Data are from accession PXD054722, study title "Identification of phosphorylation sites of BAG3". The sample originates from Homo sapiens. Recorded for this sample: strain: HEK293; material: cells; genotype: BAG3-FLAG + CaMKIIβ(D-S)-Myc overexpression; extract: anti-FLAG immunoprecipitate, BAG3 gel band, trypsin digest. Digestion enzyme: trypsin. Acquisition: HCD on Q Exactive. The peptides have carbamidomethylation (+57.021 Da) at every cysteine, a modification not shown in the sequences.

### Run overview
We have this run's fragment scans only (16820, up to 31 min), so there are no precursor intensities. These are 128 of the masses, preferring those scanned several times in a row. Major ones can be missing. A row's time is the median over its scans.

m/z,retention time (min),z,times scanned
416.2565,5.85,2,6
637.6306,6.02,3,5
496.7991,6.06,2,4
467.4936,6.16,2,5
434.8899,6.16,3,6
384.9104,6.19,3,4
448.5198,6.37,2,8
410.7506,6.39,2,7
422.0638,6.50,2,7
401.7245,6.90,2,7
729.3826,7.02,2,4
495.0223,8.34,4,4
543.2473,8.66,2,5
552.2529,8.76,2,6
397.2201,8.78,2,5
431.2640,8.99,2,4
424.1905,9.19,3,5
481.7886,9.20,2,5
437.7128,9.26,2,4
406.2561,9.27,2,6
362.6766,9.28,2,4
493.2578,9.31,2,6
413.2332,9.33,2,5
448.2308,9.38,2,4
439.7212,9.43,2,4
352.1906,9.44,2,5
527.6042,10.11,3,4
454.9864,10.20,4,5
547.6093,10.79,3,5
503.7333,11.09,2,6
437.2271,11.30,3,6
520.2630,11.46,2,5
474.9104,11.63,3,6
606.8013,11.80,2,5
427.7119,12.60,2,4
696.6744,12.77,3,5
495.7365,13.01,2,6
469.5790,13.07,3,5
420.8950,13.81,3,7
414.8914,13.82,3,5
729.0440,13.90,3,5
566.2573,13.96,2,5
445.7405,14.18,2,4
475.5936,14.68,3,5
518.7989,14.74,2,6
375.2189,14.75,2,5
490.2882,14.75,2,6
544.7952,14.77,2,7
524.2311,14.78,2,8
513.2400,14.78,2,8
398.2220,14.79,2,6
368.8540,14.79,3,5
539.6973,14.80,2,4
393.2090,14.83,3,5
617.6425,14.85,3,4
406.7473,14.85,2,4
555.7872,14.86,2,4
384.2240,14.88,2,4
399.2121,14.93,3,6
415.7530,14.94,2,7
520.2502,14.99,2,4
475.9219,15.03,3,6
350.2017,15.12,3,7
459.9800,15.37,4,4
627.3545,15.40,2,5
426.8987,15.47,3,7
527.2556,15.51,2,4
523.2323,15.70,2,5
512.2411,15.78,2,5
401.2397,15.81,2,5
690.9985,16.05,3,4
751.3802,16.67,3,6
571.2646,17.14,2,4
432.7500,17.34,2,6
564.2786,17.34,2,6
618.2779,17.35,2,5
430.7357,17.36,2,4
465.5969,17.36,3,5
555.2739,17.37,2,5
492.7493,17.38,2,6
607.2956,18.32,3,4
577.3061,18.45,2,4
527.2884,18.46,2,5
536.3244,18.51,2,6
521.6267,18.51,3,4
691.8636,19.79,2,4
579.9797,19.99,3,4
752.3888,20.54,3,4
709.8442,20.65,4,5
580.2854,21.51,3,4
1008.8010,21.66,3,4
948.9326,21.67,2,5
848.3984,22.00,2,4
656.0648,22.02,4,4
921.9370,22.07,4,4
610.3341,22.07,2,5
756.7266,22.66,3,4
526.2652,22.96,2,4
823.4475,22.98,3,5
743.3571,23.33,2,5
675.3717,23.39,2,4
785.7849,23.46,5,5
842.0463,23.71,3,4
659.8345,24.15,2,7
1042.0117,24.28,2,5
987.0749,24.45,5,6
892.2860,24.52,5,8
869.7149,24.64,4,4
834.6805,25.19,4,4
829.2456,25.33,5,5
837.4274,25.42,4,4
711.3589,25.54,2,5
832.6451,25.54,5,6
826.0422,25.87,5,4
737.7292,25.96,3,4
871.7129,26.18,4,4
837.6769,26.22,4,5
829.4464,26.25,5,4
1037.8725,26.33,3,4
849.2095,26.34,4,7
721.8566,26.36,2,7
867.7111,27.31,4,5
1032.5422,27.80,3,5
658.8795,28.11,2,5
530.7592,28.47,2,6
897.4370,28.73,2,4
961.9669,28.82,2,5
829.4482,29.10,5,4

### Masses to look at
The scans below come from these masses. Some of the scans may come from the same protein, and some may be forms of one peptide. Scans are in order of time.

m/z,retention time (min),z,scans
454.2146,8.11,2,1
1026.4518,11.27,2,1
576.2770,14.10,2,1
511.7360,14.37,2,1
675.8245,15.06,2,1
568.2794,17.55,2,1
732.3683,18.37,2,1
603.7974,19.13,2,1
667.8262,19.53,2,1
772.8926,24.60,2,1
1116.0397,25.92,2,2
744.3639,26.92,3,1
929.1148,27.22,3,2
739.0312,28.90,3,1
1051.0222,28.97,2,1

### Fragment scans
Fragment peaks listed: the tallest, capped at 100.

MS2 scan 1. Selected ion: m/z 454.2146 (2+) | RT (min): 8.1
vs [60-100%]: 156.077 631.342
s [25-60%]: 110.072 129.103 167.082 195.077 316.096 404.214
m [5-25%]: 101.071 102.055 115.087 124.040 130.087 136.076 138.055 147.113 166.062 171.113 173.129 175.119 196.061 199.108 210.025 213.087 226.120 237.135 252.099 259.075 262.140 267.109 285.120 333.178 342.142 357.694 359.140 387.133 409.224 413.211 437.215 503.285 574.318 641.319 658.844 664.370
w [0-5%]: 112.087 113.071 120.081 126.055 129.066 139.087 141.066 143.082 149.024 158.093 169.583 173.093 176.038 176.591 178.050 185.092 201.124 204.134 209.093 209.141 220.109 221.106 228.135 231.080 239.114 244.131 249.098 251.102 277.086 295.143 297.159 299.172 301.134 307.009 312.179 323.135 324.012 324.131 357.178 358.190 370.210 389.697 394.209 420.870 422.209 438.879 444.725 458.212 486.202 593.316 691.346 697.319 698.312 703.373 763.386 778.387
Possible peptides:
* EM(+15.99)GAVAADK [near certain, 99%]
Protein: BAG family molecular chaperone regulator 3 (BAG3, O95817)
What each peak is:
y7: 631.342
y1-H2O: 129.103
y4: 404.214
b3-H2O: 316.096
y5: 503.285
y1: 147.113
y2: 262.140
y3: 333.178
b2-H2O: 259.075
b4-H2O: 387.133
a1: 102.055
y1-NH3: 130.087
b2-CH4SO: 213.087
y6: 574.318
y8-CH4SO 2+: 357.694
int(GAVA): 299.172
int(GAV): 228.135
b5-H2O: 486.202
b2: 277.086
y2-H2O: 244.131
y8 2+: 389.697
b8-CH4SO: 697.319
int(VAAD): 357.178

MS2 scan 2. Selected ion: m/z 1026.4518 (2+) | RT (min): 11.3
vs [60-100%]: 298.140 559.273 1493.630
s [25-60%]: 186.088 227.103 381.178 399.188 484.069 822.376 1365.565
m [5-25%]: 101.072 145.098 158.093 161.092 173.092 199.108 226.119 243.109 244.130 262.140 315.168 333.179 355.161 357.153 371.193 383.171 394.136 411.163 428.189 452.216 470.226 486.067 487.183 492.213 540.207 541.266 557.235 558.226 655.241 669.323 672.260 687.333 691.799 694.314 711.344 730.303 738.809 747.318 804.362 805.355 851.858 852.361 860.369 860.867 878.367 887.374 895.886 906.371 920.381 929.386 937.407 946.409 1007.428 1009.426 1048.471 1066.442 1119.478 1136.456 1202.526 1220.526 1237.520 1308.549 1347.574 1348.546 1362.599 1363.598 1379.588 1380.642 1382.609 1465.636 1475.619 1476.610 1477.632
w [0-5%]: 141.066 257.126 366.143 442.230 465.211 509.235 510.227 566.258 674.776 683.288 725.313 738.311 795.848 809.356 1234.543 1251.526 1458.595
Possible peptides:
* NAGNAEDPHTETQQPEATAA [near certain, 99%]
Protein: BAG family molecular chaperone regulator 3 (BAG3, O95817)
What each peak is:
b14: 1493.630
y6: 559.273
int(PEA): 298.140
int(PE): 227.103
b2: 186.088
int(PEAT): 399.188
b13: 1365.565
b14-NH3: 1476.610
int(AT): 173.092
b7: 672.260
b5: 428.189
b14 2+: 747.318
a2: 158.093
y6-H2O: 541.266
int(PEATA): 470.226
y13: 1380.642
b18-H2O 2+: 937.407
b3: 243.109
int(PHTETQ): 694.314
b11: 1136.456
b16 2+ isotope: 860.867
y3: 262.140
b16 2+: 860.369
b5-NH3: 411.163
b4: 357.153
y2: 161.092
b14-NH3 2+: 738.809
y4: 333.179
b9: 906.371
int(AT-CO): 145.098
int(QP): 226.119
int(PE-CO): 199.108
b17 2+: 895.886
b14-H2O: 1475.619
b12: 1237.520
y7-H2O: 669.323
b6-NH3: 540.207
y4-H2O: 315.168
b10: 1007.428
immonium Q: 101.072
b17-NH3 2+: 887.374
b13-NH3: 1348.546
a14: 1465.636
b16-NH3 2+ isotope: 852.361
b6: 557.235
y3-H2O: 244.130
int(QPE): 355.161
b18 2+: 946.409
b16-NH3 2+: 851.858
y7: 687.333
int(PHTE): 465.211
b13-NH3 2+: 674.776
int(QQ): 257.126
b14-H2O 2+: 738.311
b15 2+: 795.848
b13 2+: 683.288
int(PHTET): 566.258

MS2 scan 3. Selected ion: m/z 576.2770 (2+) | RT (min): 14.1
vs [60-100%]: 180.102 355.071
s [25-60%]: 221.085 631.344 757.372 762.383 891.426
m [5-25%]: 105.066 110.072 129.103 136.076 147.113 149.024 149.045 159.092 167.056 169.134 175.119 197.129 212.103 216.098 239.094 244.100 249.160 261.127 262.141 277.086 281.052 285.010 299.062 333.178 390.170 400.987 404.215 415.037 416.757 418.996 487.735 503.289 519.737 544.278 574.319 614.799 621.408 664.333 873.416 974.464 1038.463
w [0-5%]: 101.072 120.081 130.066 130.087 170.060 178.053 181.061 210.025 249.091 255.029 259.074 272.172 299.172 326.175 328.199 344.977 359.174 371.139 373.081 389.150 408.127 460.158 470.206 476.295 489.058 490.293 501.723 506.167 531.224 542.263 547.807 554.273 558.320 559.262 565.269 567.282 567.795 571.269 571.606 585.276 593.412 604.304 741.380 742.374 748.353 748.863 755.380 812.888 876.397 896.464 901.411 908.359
Compared with scan 1, this peptide measures about 244.12 Da heavier. The peaks in common include that scan's y1, y2, y3, y4, y5, y6 and y7.
Possible peptides:
* IM(+15.99)EMGAVAADK [near certain, 99%]
Protein: BAG family molecular chaperone regulator 3 (BAG3, O95817)
What each peak is:
y9: 891.426
y7: 631.344
y8: 762.383
b2: 261.127
y4: 404.215
b3: 390.170
prec-CH4SO 2+: 544.278
y3: 333.178
b2-CH4SO: 197.129
y1-H2O: 129.103
y2: 262.141
y10: 1038.463
y10-CH4SO 2+: 487.735
y10 2+: 519.737
y1: 147.113
y9-H2O: 873.416
y10-CH4SO: 974.464
y5: 503.289
y6: 574.319
int(M(+15.99)EM): 408.127
y1-NH3: 130.087
b8-CH4SO: 755.380
int(EMGA): 389.150
int(MGAV): 359.174
b6-CH4SO: 585.276
int(GAVA): 299.172

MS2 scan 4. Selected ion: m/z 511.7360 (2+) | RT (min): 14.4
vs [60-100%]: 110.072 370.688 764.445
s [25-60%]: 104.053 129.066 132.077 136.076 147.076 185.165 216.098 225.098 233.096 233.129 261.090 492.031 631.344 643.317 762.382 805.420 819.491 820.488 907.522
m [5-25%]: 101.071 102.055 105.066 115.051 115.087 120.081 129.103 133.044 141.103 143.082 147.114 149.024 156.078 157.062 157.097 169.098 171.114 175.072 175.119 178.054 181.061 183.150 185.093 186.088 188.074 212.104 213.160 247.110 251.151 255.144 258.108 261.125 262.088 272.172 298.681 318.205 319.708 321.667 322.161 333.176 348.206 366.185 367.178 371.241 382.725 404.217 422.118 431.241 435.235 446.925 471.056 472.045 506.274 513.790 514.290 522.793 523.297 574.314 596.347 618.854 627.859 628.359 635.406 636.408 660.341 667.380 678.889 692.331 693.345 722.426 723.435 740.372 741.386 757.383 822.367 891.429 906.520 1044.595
Against scan 1, this peptide measures about 115.04 Da heavier. Recurring here: that scan's y1, y3, y4, y6 and y7.
Possible peptides:
* MEMGAVAADK [very likely, 90%]
Protein: BAG family molecular chaperone regulator 3 (BAG3, O95817)
What each peak is:
a2: 233.096
y8: 762.382
immonium M: 104.053
b2: 261.090
y7: 631.344
immonium E: 102.055
y4: 404.217
y1-H2O: 129.103
y3: 333.176
y9: 891.429
y1: 147.114
y6: 574.314

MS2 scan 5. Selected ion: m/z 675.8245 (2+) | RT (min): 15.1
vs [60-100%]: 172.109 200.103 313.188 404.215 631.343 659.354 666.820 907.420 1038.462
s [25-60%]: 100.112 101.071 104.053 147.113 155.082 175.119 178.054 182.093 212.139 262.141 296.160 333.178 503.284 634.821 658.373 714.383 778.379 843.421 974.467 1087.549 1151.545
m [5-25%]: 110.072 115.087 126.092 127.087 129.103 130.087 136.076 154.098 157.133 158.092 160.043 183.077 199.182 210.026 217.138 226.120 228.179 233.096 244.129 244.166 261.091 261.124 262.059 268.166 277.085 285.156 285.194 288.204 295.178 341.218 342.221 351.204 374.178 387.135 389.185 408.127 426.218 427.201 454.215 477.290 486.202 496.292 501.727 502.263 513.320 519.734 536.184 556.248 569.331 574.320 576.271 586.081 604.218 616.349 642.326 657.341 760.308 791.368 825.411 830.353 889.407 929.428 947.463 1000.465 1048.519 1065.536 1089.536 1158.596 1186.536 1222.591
Compared with scan 3, the neutral mass is about 199.09 Da heavier. Recurring here: that scan's y2, y3, y4, y5, y6, y7, y10 and y10 2+.
Possible peptides:
* QAIMEM(+15.99)GAVAADK [near certain, 99%]
Protein: BAG family molecular chaperone regulator 3 (BAG3, O95817)
What each peak is:
b2: 200.103
y10: 1038.462
prec-H2O 2+: 666.820
y9: 907.420
b3: 313.188
a2: 172.109
y4: 404.215
y7: 631.343
y8: 778.379
y10-CH4SO: 974.467
y2: 262.141
b2-H2O: 182.093
immonium M: 104.053
y9-CH4SO: 843.421
b3-NH3: 296.160
y11: 1151.545
y1: 147.113
y3: 333.178
a1: 101.071
y5: 503.284
y8-CH4SO: 714.383
y11-CH4SO: 1087.549
y1-H2O: 129.103
int(ME): 261.091
b3-H2O: 295.178
y10 2+: 519.734
b2-NH3: 183.077
b4-NH3: 427.201
y9-H2O: 889.407
y1-NH3: 130.087
b8-H2O: 830.353
y11 2+: 576.271
int(MEM(+15.99)): 408.127
b9-H2O: 929.428
y12: 1222.591
y6: 574.320
b5-NH3: 556.248
b12-H2O: 1186.536
y9 2+: 454.215
a3: 285.194
int(ME-CO): 233.096
b4-H2O: 426.218
y2-H2O: 244.129
b10-H2O: 1000.465
b7-NH3: 760.308
int(EM(+15.99)): 277.085
int(IME): 374.178

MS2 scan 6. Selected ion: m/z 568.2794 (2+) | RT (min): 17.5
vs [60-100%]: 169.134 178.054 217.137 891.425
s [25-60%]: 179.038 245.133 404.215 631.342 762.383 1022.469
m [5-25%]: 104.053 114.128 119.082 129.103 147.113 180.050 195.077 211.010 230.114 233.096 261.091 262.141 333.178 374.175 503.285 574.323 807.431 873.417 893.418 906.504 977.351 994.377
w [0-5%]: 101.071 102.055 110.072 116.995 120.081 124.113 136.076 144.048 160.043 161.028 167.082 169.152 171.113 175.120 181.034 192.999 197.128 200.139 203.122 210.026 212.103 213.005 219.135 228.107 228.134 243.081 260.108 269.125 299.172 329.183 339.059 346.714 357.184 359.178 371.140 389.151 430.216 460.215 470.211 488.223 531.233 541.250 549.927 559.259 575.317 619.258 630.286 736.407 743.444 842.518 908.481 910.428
Compared with scan 3, the neutral mass is about 16.00 Da lighter. Recurring here: scan 3's y2, y3, y4, y5, y6, y7, y8 and y9. Shifted by that mass: scan 3's b2 to 245.133, b3 to 374.175, y10 to 1022.469.
Possible peptides:
* IMEMGAVAADK [near certain, 99%]
Protein: BAG family molecular chaperone regulator 3 (BAG3, O95817)
What each peak is:
a2: 217.137
y9: 891.425
y7: 631.342
b2: 245.133
y8: 762.383
y10: 1022.469
y4: 404.215
b3: 374.175
immonium M: 104.053
int(ME): 261.091
y3: 333.178
y9-H2O: 873.417
int(ME-CO): 233.096
y5: 503.285
y2: 262.141
y1: 147.113
y1-H2O: 129.103
y6: 574.323
int(GAV): 228.134
int(EMGA): 389.151
int(AV): 171.113
int(MGA): 260.108
int(ME-H2O): 243.081
immonium E: 102.055
int(GAVA): 299.172
int(MGAV): 359.178

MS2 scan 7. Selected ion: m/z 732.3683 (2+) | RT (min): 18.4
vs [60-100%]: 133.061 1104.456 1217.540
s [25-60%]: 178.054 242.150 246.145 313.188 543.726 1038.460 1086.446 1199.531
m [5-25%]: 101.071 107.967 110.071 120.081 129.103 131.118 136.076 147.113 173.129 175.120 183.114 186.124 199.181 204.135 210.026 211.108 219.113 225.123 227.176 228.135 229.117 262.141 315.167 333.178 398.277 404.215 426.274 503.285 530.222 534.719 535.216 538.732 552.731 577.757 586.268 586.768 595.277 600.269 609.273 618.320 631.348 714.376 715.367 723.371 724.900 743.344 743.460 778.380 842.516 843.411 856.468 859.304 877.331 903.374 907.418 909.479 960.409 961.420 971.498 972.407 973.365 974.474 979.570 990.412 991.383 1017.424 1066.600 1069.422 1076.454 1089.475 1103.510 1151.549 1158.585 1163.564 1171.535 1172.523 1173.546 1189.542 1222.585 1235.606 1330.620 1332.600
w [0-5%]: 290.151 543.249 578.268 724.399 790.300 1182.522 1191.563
Compared with scan 5, the neutral mass is about 113.09 Da heavier. Recurring here: that scan's y4, y5, y7, y8, y9, y10, y11 and y12. Shifted by that mass: that scan's b2 to 313.188 (b3 here), b3 to 426.274 (b4 here).
Possible peptides:
* LQAIMEM(+15.99)GAVAADK [near certain, 99%]
Protein: BAG family molecular chaperone regulator 3 (BAG3, O95817)
What each peak is:
b2: 242.150
b3: 313.188
y10: 1038.460
y1-H2O: 129.103
y12: 1222.585
y9: 907.418
y4: 404.215
y12-CH4SO: 1158.585
b2-NH3: 225.123
y11: 1151.549
y1: 147.113
y8: 778.380
y8-CH4SO: 714.376
y7: 631.348
y2: 262.141
y5: 503.285
y3-H2O: 315.167
a4: 398.277
immonium Q: 101.071
b4: 426.274
y3: 333.178

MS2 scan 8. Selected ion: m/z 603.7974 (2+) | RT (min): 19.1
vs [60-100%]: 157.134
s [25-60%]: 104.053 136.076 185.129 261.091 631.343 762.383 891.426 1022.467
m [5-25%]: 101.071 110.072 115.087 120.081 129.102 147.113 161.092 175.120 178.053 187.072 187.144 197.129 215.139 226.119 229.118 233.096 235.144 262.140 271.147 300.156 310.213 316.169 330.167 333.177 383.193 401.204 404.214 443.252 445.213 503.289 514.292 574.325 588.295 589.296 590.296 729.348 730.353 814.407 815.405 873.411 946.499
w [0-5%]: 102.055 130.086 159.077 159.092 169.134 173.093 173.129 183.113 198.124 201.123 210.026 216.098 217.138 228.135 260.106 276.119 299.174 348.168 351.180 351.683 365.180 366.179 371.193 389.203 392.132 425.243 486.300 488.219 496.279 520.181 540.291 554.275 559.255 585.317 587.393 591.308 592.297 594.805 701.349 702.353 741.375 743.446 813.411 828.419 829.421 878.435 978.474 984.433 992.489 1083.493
Compared with scan 6, the neutral mass is about 71.04 Da heavier. Recurring here: scan 6's y3, y4, y5, y6, y7, y8, y9 and y10. Shifted by that mass: scan 6's b2 to 316.169 (b3 here), b3 to 445.213 (b4 here).
Possible peptides:
* AIMEMGAVAADK [near certain, 99%]
Protein: BAG family molecular chaperone regulator 3 (BAG3, O95817)
What each peak is:
a2: 157.134
y8: 762.383
b2: 185.129
y10: 1022.467
y7: 631.343
y9: 891.426
immonium M: 104.053
int(ME): 261.091
y4: 404.214
int(ME-CO): 233.096
y3: 333.177
y5: 503.289
y1: 147.113
y1-H2O: 129.102
b3: 316.169
y2: 262.140
int(AD): 187.072
y6: 574.325
b4: 445.213
y9-H2O: 873.411
int(GAV): 228.135
y1-NH3: 130.086
int(AD-CO): 159.077
int(GAVA): 299.174
int(MGA): 260.106
int(MEM): 392.132
immonium E: 102.055

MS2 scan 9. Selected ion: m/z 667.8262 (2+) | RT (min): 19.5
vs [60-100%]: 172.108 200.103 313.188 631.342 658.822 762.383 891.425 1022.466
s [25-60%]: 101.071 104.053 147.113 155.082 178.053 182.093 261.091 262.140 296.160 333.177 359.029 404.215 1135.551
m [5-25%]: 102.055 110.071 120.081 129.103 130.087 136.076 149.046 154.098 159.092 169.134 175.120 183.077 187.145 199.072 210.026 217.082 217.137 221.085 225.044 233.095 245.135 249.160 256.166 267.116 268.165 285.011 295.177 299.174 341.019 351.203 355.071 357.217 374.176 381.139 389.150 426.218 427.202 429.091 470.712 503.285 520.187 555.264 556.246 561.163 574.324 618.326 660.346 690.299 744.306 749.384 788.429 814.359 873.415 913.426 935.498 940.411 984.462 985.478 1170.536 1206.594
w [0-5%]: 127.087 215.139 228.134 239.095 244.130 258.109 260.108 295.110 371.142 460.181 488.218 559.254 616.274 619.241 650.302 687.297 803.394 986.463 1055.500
Compared with scan 5, the neutral mass is about 16.00 Da lighter. The peaks in common include that scan's b3, y1, y2, y3, y4, y5, y6 and y7. Moved by the same mass: that scan's y8 to 762.383, y9 to 891.425, y10 to 1022.466, y11 to 1135.551, y12 to 1206.594.
Possible peptides:
* QAIMEMGAVAADK [near certain, 99%]
Protein: BAG family molecular chaperone regulator 3 (BAG3, O95817)
What each peak is:
y10: 1022.466
y8: 762.383
b2: 200.103
y9: 891.425
prec-H2O 2+: 658.822
y7: 631.342
b3: 313.188
a2: 172.108
y11: 1135.551
y4: 404.215
b2-H2O: 182.093
int(ME): 261.091
b3-NH3: 296.160
immonium M: 104.053
y1: 147.113
y3: 333.177
y2: 262.140
a1: 101.071
y5: 503.285
b3-H2O: 295.177
y1-H2O: 129.103
b4-NH3: 427.202
int(IM-CO): 217.137
b8-H2O: 814.359
y9-H2O: 873.415
y1-NH3: 130.087
b2-NH3: 183.077
b5-NH3: 556.246
y6: 574.324
b9-H2O: 913.426
y12: 1206.594
int(ME-CO): 233.095
b10-H2O: 984.462
immonium E: 102.055
b5-H2O: 555.264
int(GAVA): 299.174
int(IME): 374.176
b12-H2O: 1170.536
int(IM): 245.135
b4-H2O: 426.218
int(EMGA): 389.150
b7-NH3: 744.306
int(GAV): 228.134
b11-H2O: 1055.500
y2-H2O: 244.130
int(MGA): 260.108
int(AAD): 258.109

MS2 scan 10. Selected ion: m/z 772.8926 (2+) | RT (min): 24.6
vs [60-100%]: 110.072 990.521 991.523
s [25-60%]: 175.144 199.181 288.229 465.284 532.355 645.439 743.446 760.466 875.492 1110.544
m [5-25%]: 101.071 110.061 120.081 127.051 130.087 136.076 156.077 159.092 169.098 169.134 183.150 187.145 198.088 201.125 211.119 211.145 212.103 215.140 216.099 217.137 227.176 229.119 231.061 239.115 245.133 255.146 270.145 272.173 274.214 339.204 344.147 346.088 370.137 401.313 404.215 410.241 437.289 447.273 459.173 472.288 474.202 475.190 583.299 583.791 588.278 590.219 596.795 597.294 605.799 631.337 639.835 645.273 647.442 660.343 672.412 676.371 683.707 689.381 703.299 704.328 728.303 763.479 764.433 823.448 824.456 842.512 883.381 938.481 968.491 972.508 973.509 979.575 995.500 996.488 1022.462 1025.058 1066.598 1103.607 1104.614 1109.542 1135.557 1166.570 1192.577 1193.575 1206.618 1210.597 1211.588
Possible peptides:
* PLQAIMEMGAVAADK [long shot, 25%]
Protein: BAG family molecular chaperone regulator 3 (BAG3, O95817), if the peptide is right
What each peak is:
a2: 183.150
y10: 1022.462
immonium Q: 101.071
b4: 410.241
y1-NH3: 130.087
y7: 631.337
b3: 339.204
y11: 1135.557
y4: 404.215
b2: 211.145

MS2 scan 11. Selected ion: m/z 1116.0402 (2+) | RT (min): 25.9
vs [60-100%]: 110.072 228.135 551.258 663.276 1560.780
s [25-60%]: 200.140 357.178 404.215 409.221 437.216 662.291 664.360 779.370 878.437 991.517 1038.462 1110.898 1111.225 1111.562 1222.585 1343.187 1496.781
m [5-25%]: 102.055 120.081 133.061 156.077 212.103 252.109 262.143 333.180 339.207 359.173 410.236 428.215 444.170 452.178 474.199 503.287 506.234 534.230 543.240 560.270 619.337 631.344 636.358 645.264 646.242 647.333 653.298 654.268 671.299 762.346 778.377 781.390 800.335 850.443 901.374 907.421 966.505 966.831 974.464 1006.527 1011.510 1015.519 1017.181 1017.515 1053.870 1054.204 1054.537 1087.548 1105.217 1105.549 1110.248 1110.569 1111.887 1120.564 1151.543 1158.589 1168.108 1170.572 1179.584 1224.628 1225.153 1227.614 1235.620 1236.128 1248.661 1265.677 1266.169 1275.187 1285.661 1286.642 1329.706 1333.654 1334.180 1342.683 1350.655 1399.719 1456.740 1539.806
Compared with scan 7, this peptide measures about 767.34 Da heavier. Recurring here: that scan's y4, y5, y7, y8, y9, y10, y11 and y12.
Possible peptides:
* NLEADQPLQAIMEM(+15.99)GAVAADK [near certain, 99%]
Protein: BAG family molecular chaperone regulator 3 (BAG3, O95817)
What each peak is:
b2: 228.135
y15: 1560.780
a2: 200.140
b3: 357.178
y10: 1038.462
y12: 1222.585
y4: 404.215
y15-CH4SO: 1496.781
b5: 543.240
y11: 1151.543
b6: 671.299
y12-CH4SO: 1158.589
b4: 428.215
y13: 1350.655
y3: 333.180
y9: 907.421
y7: 631.344
y10-CH4SO: 974.464
y8: 778.377
y13-CH4SO: 1286.642
y5: 503.287
b6-NH3: 654.268
y11-CH4SO: 1087.548
immonium E: 102.055
int(EADQ): 444.170
y2: 262.143
b6-H2O: 653.298

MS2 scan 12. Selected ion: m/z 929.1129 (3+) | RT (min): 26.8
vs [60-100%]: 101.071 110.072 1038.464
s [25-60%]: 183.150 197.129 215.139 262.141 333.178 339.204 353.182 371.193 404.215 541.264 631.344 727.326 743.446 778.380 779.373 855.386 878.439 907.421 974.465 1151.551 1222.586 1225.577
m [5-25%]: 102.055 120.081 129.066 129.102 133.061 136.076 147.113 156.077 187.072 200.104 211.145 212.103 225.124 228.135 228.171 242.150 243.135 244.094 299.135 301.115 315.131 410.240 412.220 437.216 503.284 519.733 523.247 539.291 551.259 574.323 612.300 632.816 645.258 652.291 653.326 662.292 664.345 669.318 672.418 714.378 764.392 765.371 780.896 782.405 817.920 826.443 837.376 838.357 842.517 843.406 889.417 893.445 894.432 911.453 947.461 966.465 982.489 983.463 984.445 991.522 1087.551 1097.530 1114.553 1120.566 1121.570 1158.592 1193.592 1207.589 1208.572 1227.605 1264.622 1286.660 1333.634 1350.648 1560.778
Compared with scan 11, the neutral mass is about 554.25 Da heavier. Recurring here: scan 11's y7, y8, y9, y10, y11, y12, y13 and y15. Shifted by that mass: that scan's b6 to 1225.577 (b11 here).
Possible peptides:
* ELQPSNLEADQPLQAIMEM(+15.99)GAVAADK [very likely, 90%]
Protein: BAG family molecular chaperone regulator 3 (BAG3, O95817)
What each peak is:
immonium Q: 101.071
y10: 1038.464
int(LQP): 339.204
y4: 404.215
y9: 907.421
b3-H2O: 353.182
y12: 1222.586
b11: 1225.577
y11: 1151.551
b3: 371.193
y7: 631.344
a2: 215.139
y10-CH4SO: 974.465
int(PL-CO): 183.150
y8: 778.380
y3: 333.178
int(PSNLE): 541.264
y2: 262.141
a1: 102.055
b7: 782.405
y5: 503.284
b2-H2O: 225.124
y13: 1350.648
b8: 911.453
int(PLQA): 410.240
b2: 243.135
b7-H2O: 764.392
int(PL): 211.145
int(PSN): 299.135
y12-CH4SO: 1158.592
int(LQ): 242.150
y1: 147.113
y11-CH4SO: 1087.551
int(PSNLEA): 612.300
int(GA): 129.066
y15 2+: 780.896
int(DQ): 244.094
int(PSNL): 412.220
b6: 669.318
y15: 1560.778
int(QA): 200.104
y8-CH4SO: 714.378
b9: 982.489
y1-H2O: 129.102
b8-NH3: 894.432
y10 2+: 519.733
int(ADQ): 315.131
b6-NH3: 652.291
int(AD): 187.072
int(NL): 228.135
y6: 574.323
y9-H2O: 889.417
b8-H2O: 893.445

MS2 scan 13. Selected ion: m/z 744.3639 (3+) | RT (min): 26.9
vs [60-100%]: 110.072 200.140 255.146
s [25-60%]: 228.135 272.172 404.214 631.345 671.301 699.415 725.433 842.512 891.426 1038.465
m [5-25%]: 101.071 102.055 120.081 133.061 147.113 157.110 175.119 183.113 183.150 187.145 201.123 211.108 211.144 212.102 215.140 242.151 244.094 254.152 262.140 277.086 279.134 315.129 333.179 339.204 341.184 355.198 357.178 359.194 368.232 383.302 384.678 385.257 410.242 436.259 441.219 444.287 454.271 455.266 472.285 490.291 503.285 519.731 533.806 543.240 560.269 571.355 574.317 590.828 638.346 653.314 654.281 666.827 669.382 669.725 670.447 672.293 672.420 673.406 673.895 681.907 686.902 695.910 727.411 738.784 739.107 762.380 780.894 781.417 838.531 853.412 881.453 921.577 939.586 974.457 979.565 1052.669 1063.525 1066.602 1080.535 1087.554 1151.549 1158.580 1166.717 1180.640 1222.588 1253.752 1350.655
The same neutral mass as scan 11, at another charge. A modification may sit on another residue here, which would move the fragments between the two sites. Recurring here: scan 11's y3, y4, y5, y7, y10, y11, y12 and y13.
Possible peptides:
* NLEADQPLQAIM(+15.99)EMGAVAADK [near certain, 99%]
Protein: BAG family molecular chaperone regulator 3 (BAG3, O95817)
What each peak is:
a2: 200.140
b2: 228.135
y10: 1038.465
y7: 631.345
b6: 671.301
y9: 891.426
y4: 404.214
y8: 762.380
b3: 357.178
immonium Q: 101.071
y12: 1222.588
int(QPL): 339.204
y11: 1151.549
y3: 333.179
y5: 503.285
y15 2+: 780.894
b10: 1080.535
y2: 262.140
int(PLQA): 410.242
immonium E: 102.055
b6-NH3: 654.281
y6: 574.317
b5: 543.240
y1: 147.113
y12-CH4SO: 1158.580
y11-CH4SO: 1087.554
b10-NH3: 1063.525
b2-NH3: 211.108
int(ADQ): 315.129
y10 2+: 519.731
y13: 1350.655
b8: 881.453
int(AVA): 242.151
y13-H2O 2+: 666.827

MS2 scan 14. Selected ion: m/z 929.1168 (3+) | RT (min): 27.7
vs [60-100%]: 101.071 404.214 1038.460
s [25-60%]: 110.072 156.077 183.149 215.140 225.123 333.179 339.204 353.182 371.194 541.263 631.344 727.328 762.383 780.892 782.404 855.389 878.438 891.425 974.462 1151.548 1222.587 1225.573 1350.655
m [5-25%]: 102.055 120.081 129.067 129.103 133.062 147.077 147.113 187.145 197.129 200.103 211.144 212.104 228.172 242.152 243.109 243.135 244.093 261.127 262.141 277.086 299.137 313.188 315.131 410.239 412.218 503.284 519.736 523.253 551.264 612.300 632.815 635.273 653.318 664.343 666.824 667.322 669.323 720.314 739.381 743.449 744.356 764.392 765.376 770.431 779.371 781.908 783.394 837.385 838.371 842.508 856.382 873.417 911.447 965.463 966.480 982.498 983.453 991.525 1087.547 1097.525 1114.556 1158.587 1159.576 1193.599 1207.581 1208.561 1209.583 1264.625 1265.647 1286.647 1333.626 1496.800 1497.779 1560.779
The same precursor as scan 12. A modification may sit on another residue here, which would move the fragments between the two sites. Shared peaks include scan 12's y7, y10, y10 2+, y11, y12, y13, y15 and y15 2+.
Possible peptides:
* ELQPSNLEADQPLQAIM(+15.99)EMGAVAADK [near certain, 99%]
Protein: BAG family molecular chaperone regulator 3 (BAG3, O95817)
What each peak is:
immonium Q: 101.071
y4: 404.214
y10: 1038.460
y7: 631.344
int(LQP): 339.204
y12: 1222.587
b11: 1225.573
y9: 891.425
b3-H2O: 353.182
y8: 762.383
y11: 1151.548
b3: 371.194
int(PSNLE): 541.263
a2: 215.140
y10-CH4SO: 974.462
y3: 333.179
y13: 1350.655
int(PL-CO): 183.149
b7: 782.404
b2-H2O: 225.123
y15 2+: 780.892
y2: 262.141
y15: 1560.779
y5: 503.284
b7-H2O: 764.392
b2: 243.135
b8: 911.447
y12-CH4SO: 1158.587
b7-NH3: 765.376
int(LQ): 242.152
b11-NH3: 1208.561
int(PSNLEA): 612.300
y1: 147.113
int(PLQA): 410.239
a1: 102.055
y11-CH4SO: 1087.547
int(PSN): 299.137
int(PSNL): 412.218
int(PL): 211.144
y13-NH3: 1333.626
int(DQ): 244.093
b6: 669.323
b10: 1097.525
y13-CH4SO: 1286.647
int(ADQ): 315.131
int(M(+15.99)E): 277.086
int(GA): 129.067
y13-NH3 2+: 667.322
b9: 982.498
int(QA): 200.103
b11-H2O: 1207.581
y1-H2O: 129.103
y13-H2O 2+: 666.824
y10 2+: 519.736
y9-H2O: 873.417
int(LQA): 313.188
b9-NH3: 965.463
int(IM(+15.99)): 261.127

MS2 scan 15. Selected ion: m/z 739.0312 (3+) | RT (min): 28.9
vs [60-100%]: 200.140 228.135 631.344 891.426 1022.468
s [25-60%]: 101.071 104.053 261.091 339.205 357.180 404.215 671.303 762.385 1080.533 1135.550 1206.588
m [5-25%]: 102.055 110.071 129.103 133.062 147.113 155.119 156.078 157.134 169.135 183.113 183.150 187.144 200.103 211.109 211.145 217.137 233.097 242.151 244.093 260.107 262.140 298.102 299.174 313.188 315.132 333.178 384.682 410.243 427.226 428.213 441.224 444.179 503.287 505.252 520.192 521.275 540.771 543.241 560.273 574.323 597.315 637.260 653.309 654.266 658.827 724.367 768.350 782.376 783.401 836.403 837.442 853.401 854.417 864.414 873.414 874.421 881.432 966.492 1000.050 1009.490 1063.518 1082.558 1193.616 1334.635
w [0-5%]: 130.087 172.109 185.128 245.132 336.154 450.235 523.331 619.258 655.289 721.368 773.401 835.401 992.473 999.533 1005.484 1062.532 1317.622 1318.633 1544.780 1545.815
Against scan 11, this peptide measures about 15.99 Da lighter. Recurring here: that scan's b4, b5, b6, y2, y3, y4, y5 and y7. Shifted by that mass: scan 11's y8 to 762.385, y9 to 891.426, y10 to 1022.468, y11 to 1135.550, y12 to 1206.588.
Possible peptides:
* NLEADQPLQAIMEMGAVAADK [near certain, 99%]
Protein: BAG family molecular chaperone regulator 3 (BAG3, O95817)
What each peak is:
y10: 1022.468
a2: 200.140
y7: 631.344
b2: 228.135
y9: 891.426
y8: 762.385
b6: 671.303
y4: 404.215
int(QPL): 339.205
b10: 1080.533
b3: 357.180
immonium M: 104.053
immonium Q: 101.071
y12: 1206.588
int(ME): 261.091
y11: 1135.550
y5: 503.287
y3: 333.178
y2: 262.140
b6-NH3: 654.266
b8: 881.432
int(PLQA): 410.243
y13: 1334.635
y6: 574.323
b10-NH3: 1063.518
b4: 428.213
int(PL-CO): 183.150
int(ME-CO): 233.097
immonium E: 102.055
y1: 147.113
b7: 768.350
b9: 1009.490
int(IM-CO): 217.137
b5: 543.241
int(AI-CO): 157.134
b11: 1193.616
int(QA): 200.103
int(PL): 211.145
y14 2+: 724.367
int(LQ): 242.151
int(ADQ): 315.132
y9-H2O isotope: 874.421
b2-NH3: 211.109
y9-H2O: 873.414
y1-H2O: 129.103
y13-H2O 2+: 658.827
int(DQ): 244.093
int(GAVA): 299.174
int(MGA): 260.107
int(LQA): 313.188
b8-NH3: 864.414
b10-H2O: 1062.532
b9-NH3: 992.473
int(AI): 185.128
y13-NH3 isotope: 1318.633
int(IM): 245.132
y15: 1544.780
y1-NH3: 130.087
int(QA-CO): 172.109
y13-NH3: 1317.622

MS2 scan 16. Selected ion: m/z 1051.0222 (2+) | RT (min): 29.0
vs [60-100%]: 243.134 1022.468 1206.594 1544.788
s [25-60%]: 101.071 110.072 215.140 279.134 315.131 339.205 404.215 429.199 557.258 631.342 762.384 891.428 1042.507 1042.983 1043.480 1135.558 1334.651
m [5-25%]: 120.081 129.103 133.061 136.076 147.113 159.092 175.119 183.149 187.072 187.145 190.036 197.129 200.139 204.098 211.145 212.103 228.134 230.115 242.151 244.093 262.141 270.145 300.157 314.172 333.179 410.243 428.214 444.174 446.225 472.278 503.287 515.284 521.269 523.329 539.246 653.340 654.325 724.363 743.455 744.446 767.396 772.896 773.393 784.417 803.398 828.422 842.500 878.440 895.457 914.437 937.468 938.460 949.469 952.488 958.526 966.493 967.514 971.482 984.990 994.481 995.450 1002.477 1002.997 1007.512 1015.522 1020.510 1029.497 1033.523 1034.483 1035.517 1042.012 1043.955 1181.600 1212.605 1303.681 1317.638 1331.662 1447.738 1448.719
Relative to scan 15, this peptide measures about 114.04 Da lighter. The peaks in common include scan 15's y8, y9, y10, y11, y12, y13, y14 2+ and y15. Shifted by that mass: that scan's b3 to 243.134 (b2 here), b4 to 314.172 (b3 here), b5 to 429.199 (b4 here), b6 to 557.258 (b5 here), b8 to 767.396 (b7 here).
Possible peptides:
* LEADQPLQAIMEMGAVAADK [near certain, 99%]
Protein: BAG family molecular chaperone regulator 3 (BAG3, O95817)
What each peak is:
y15: 1544.788
y12: 1206.594
y10: 1022.468
b2: 243.134
y11: 1135.558
y4: 404.215
b5: 557.258
prec-NH3 2+: 1042.507
y13: 1334.651
y7: 631.342
int(QPL): 339.205
a2: 215.140
y9: 891.428
immonium Q: 101.071
y8: 762.384
int(ADQ): 315.131
b4: 429.199
b3: 314.172
int(PLQA): 410.243
y3: 333.179
b9: 966.493
y15 2+ isotope: 773.393
y5: 503.287
y2: 262.141
int(DQ): 244.093
int(PLQAI): 523.329
y1-H2O: 129.103
b8: 895.457
b7: 767.396
int(LQ): 242.151
y14: 1447.738
int(GAV): 228.134
int(AD): 187.072
b5-H2O: 539.246
prec-H2O 2+: 1042.012
y19 2+: 994.481
int(PL-CO): 183.149
int(PL): 211.145
y1: 147.113
y15 2+: 772.896
int(EADQ): 444.174
b9-NH3: 949.469
y14 2+: 724.363

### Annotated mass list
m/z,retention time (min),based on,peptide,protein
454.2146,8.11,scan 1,EM(+15.99)GAVAADK,BAG3
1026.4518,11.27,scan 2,NAGNAEDPHTETQQPEATAA,BAG3
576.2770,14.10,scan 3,IM(+15.99)EMGAVAADK,BAG3
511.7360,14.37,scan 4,MEMGAVAADK,BAG3
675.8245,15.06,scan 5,QAIMEM(+15.99)GAVAADK,BAG3
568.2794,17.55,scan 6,IMEMGAVAADK,BAG3
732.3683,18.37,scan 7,LQAIMEM(+15.99)GAVAADK,BAG3
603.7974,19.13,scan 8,AIMEMGAVAADK,BAG3
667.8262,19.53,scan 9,QAIMEMGAVAADK,BAG3
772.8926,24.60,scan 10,PLQAIMEMGAVAADK (only a guess),"BAG3, if the peptide is right"
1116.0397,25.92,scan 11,NLEADQPLQAIMEM(+15.99)GAVAADK,BAG3
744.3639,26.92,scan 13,NLEADQPLQAIM(+15.99)EMGAVAADK,BAG3
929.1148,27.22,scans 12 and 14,ELQPSNLEADQPLQAIM(+15.99)EMGAVAADK,BAG3
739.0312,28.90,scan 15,NLEADQPLQAIMEMGAVAADK,BAG3
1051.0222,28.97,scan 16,LEADQPLQAIMEMGAVAADK,BAG3

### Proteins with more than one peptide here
- Scans 1, 2, 3, 4, 5, 6, 7, 8, 9, 11, 12, 13, 14, 15 and 16: 10 peptides of BAG family molecular chaperone regulator 3 (BAG3, O95817). These scans cover residues 509-534 and 538-557 of its 575 residues. Scan 10 may belong here too.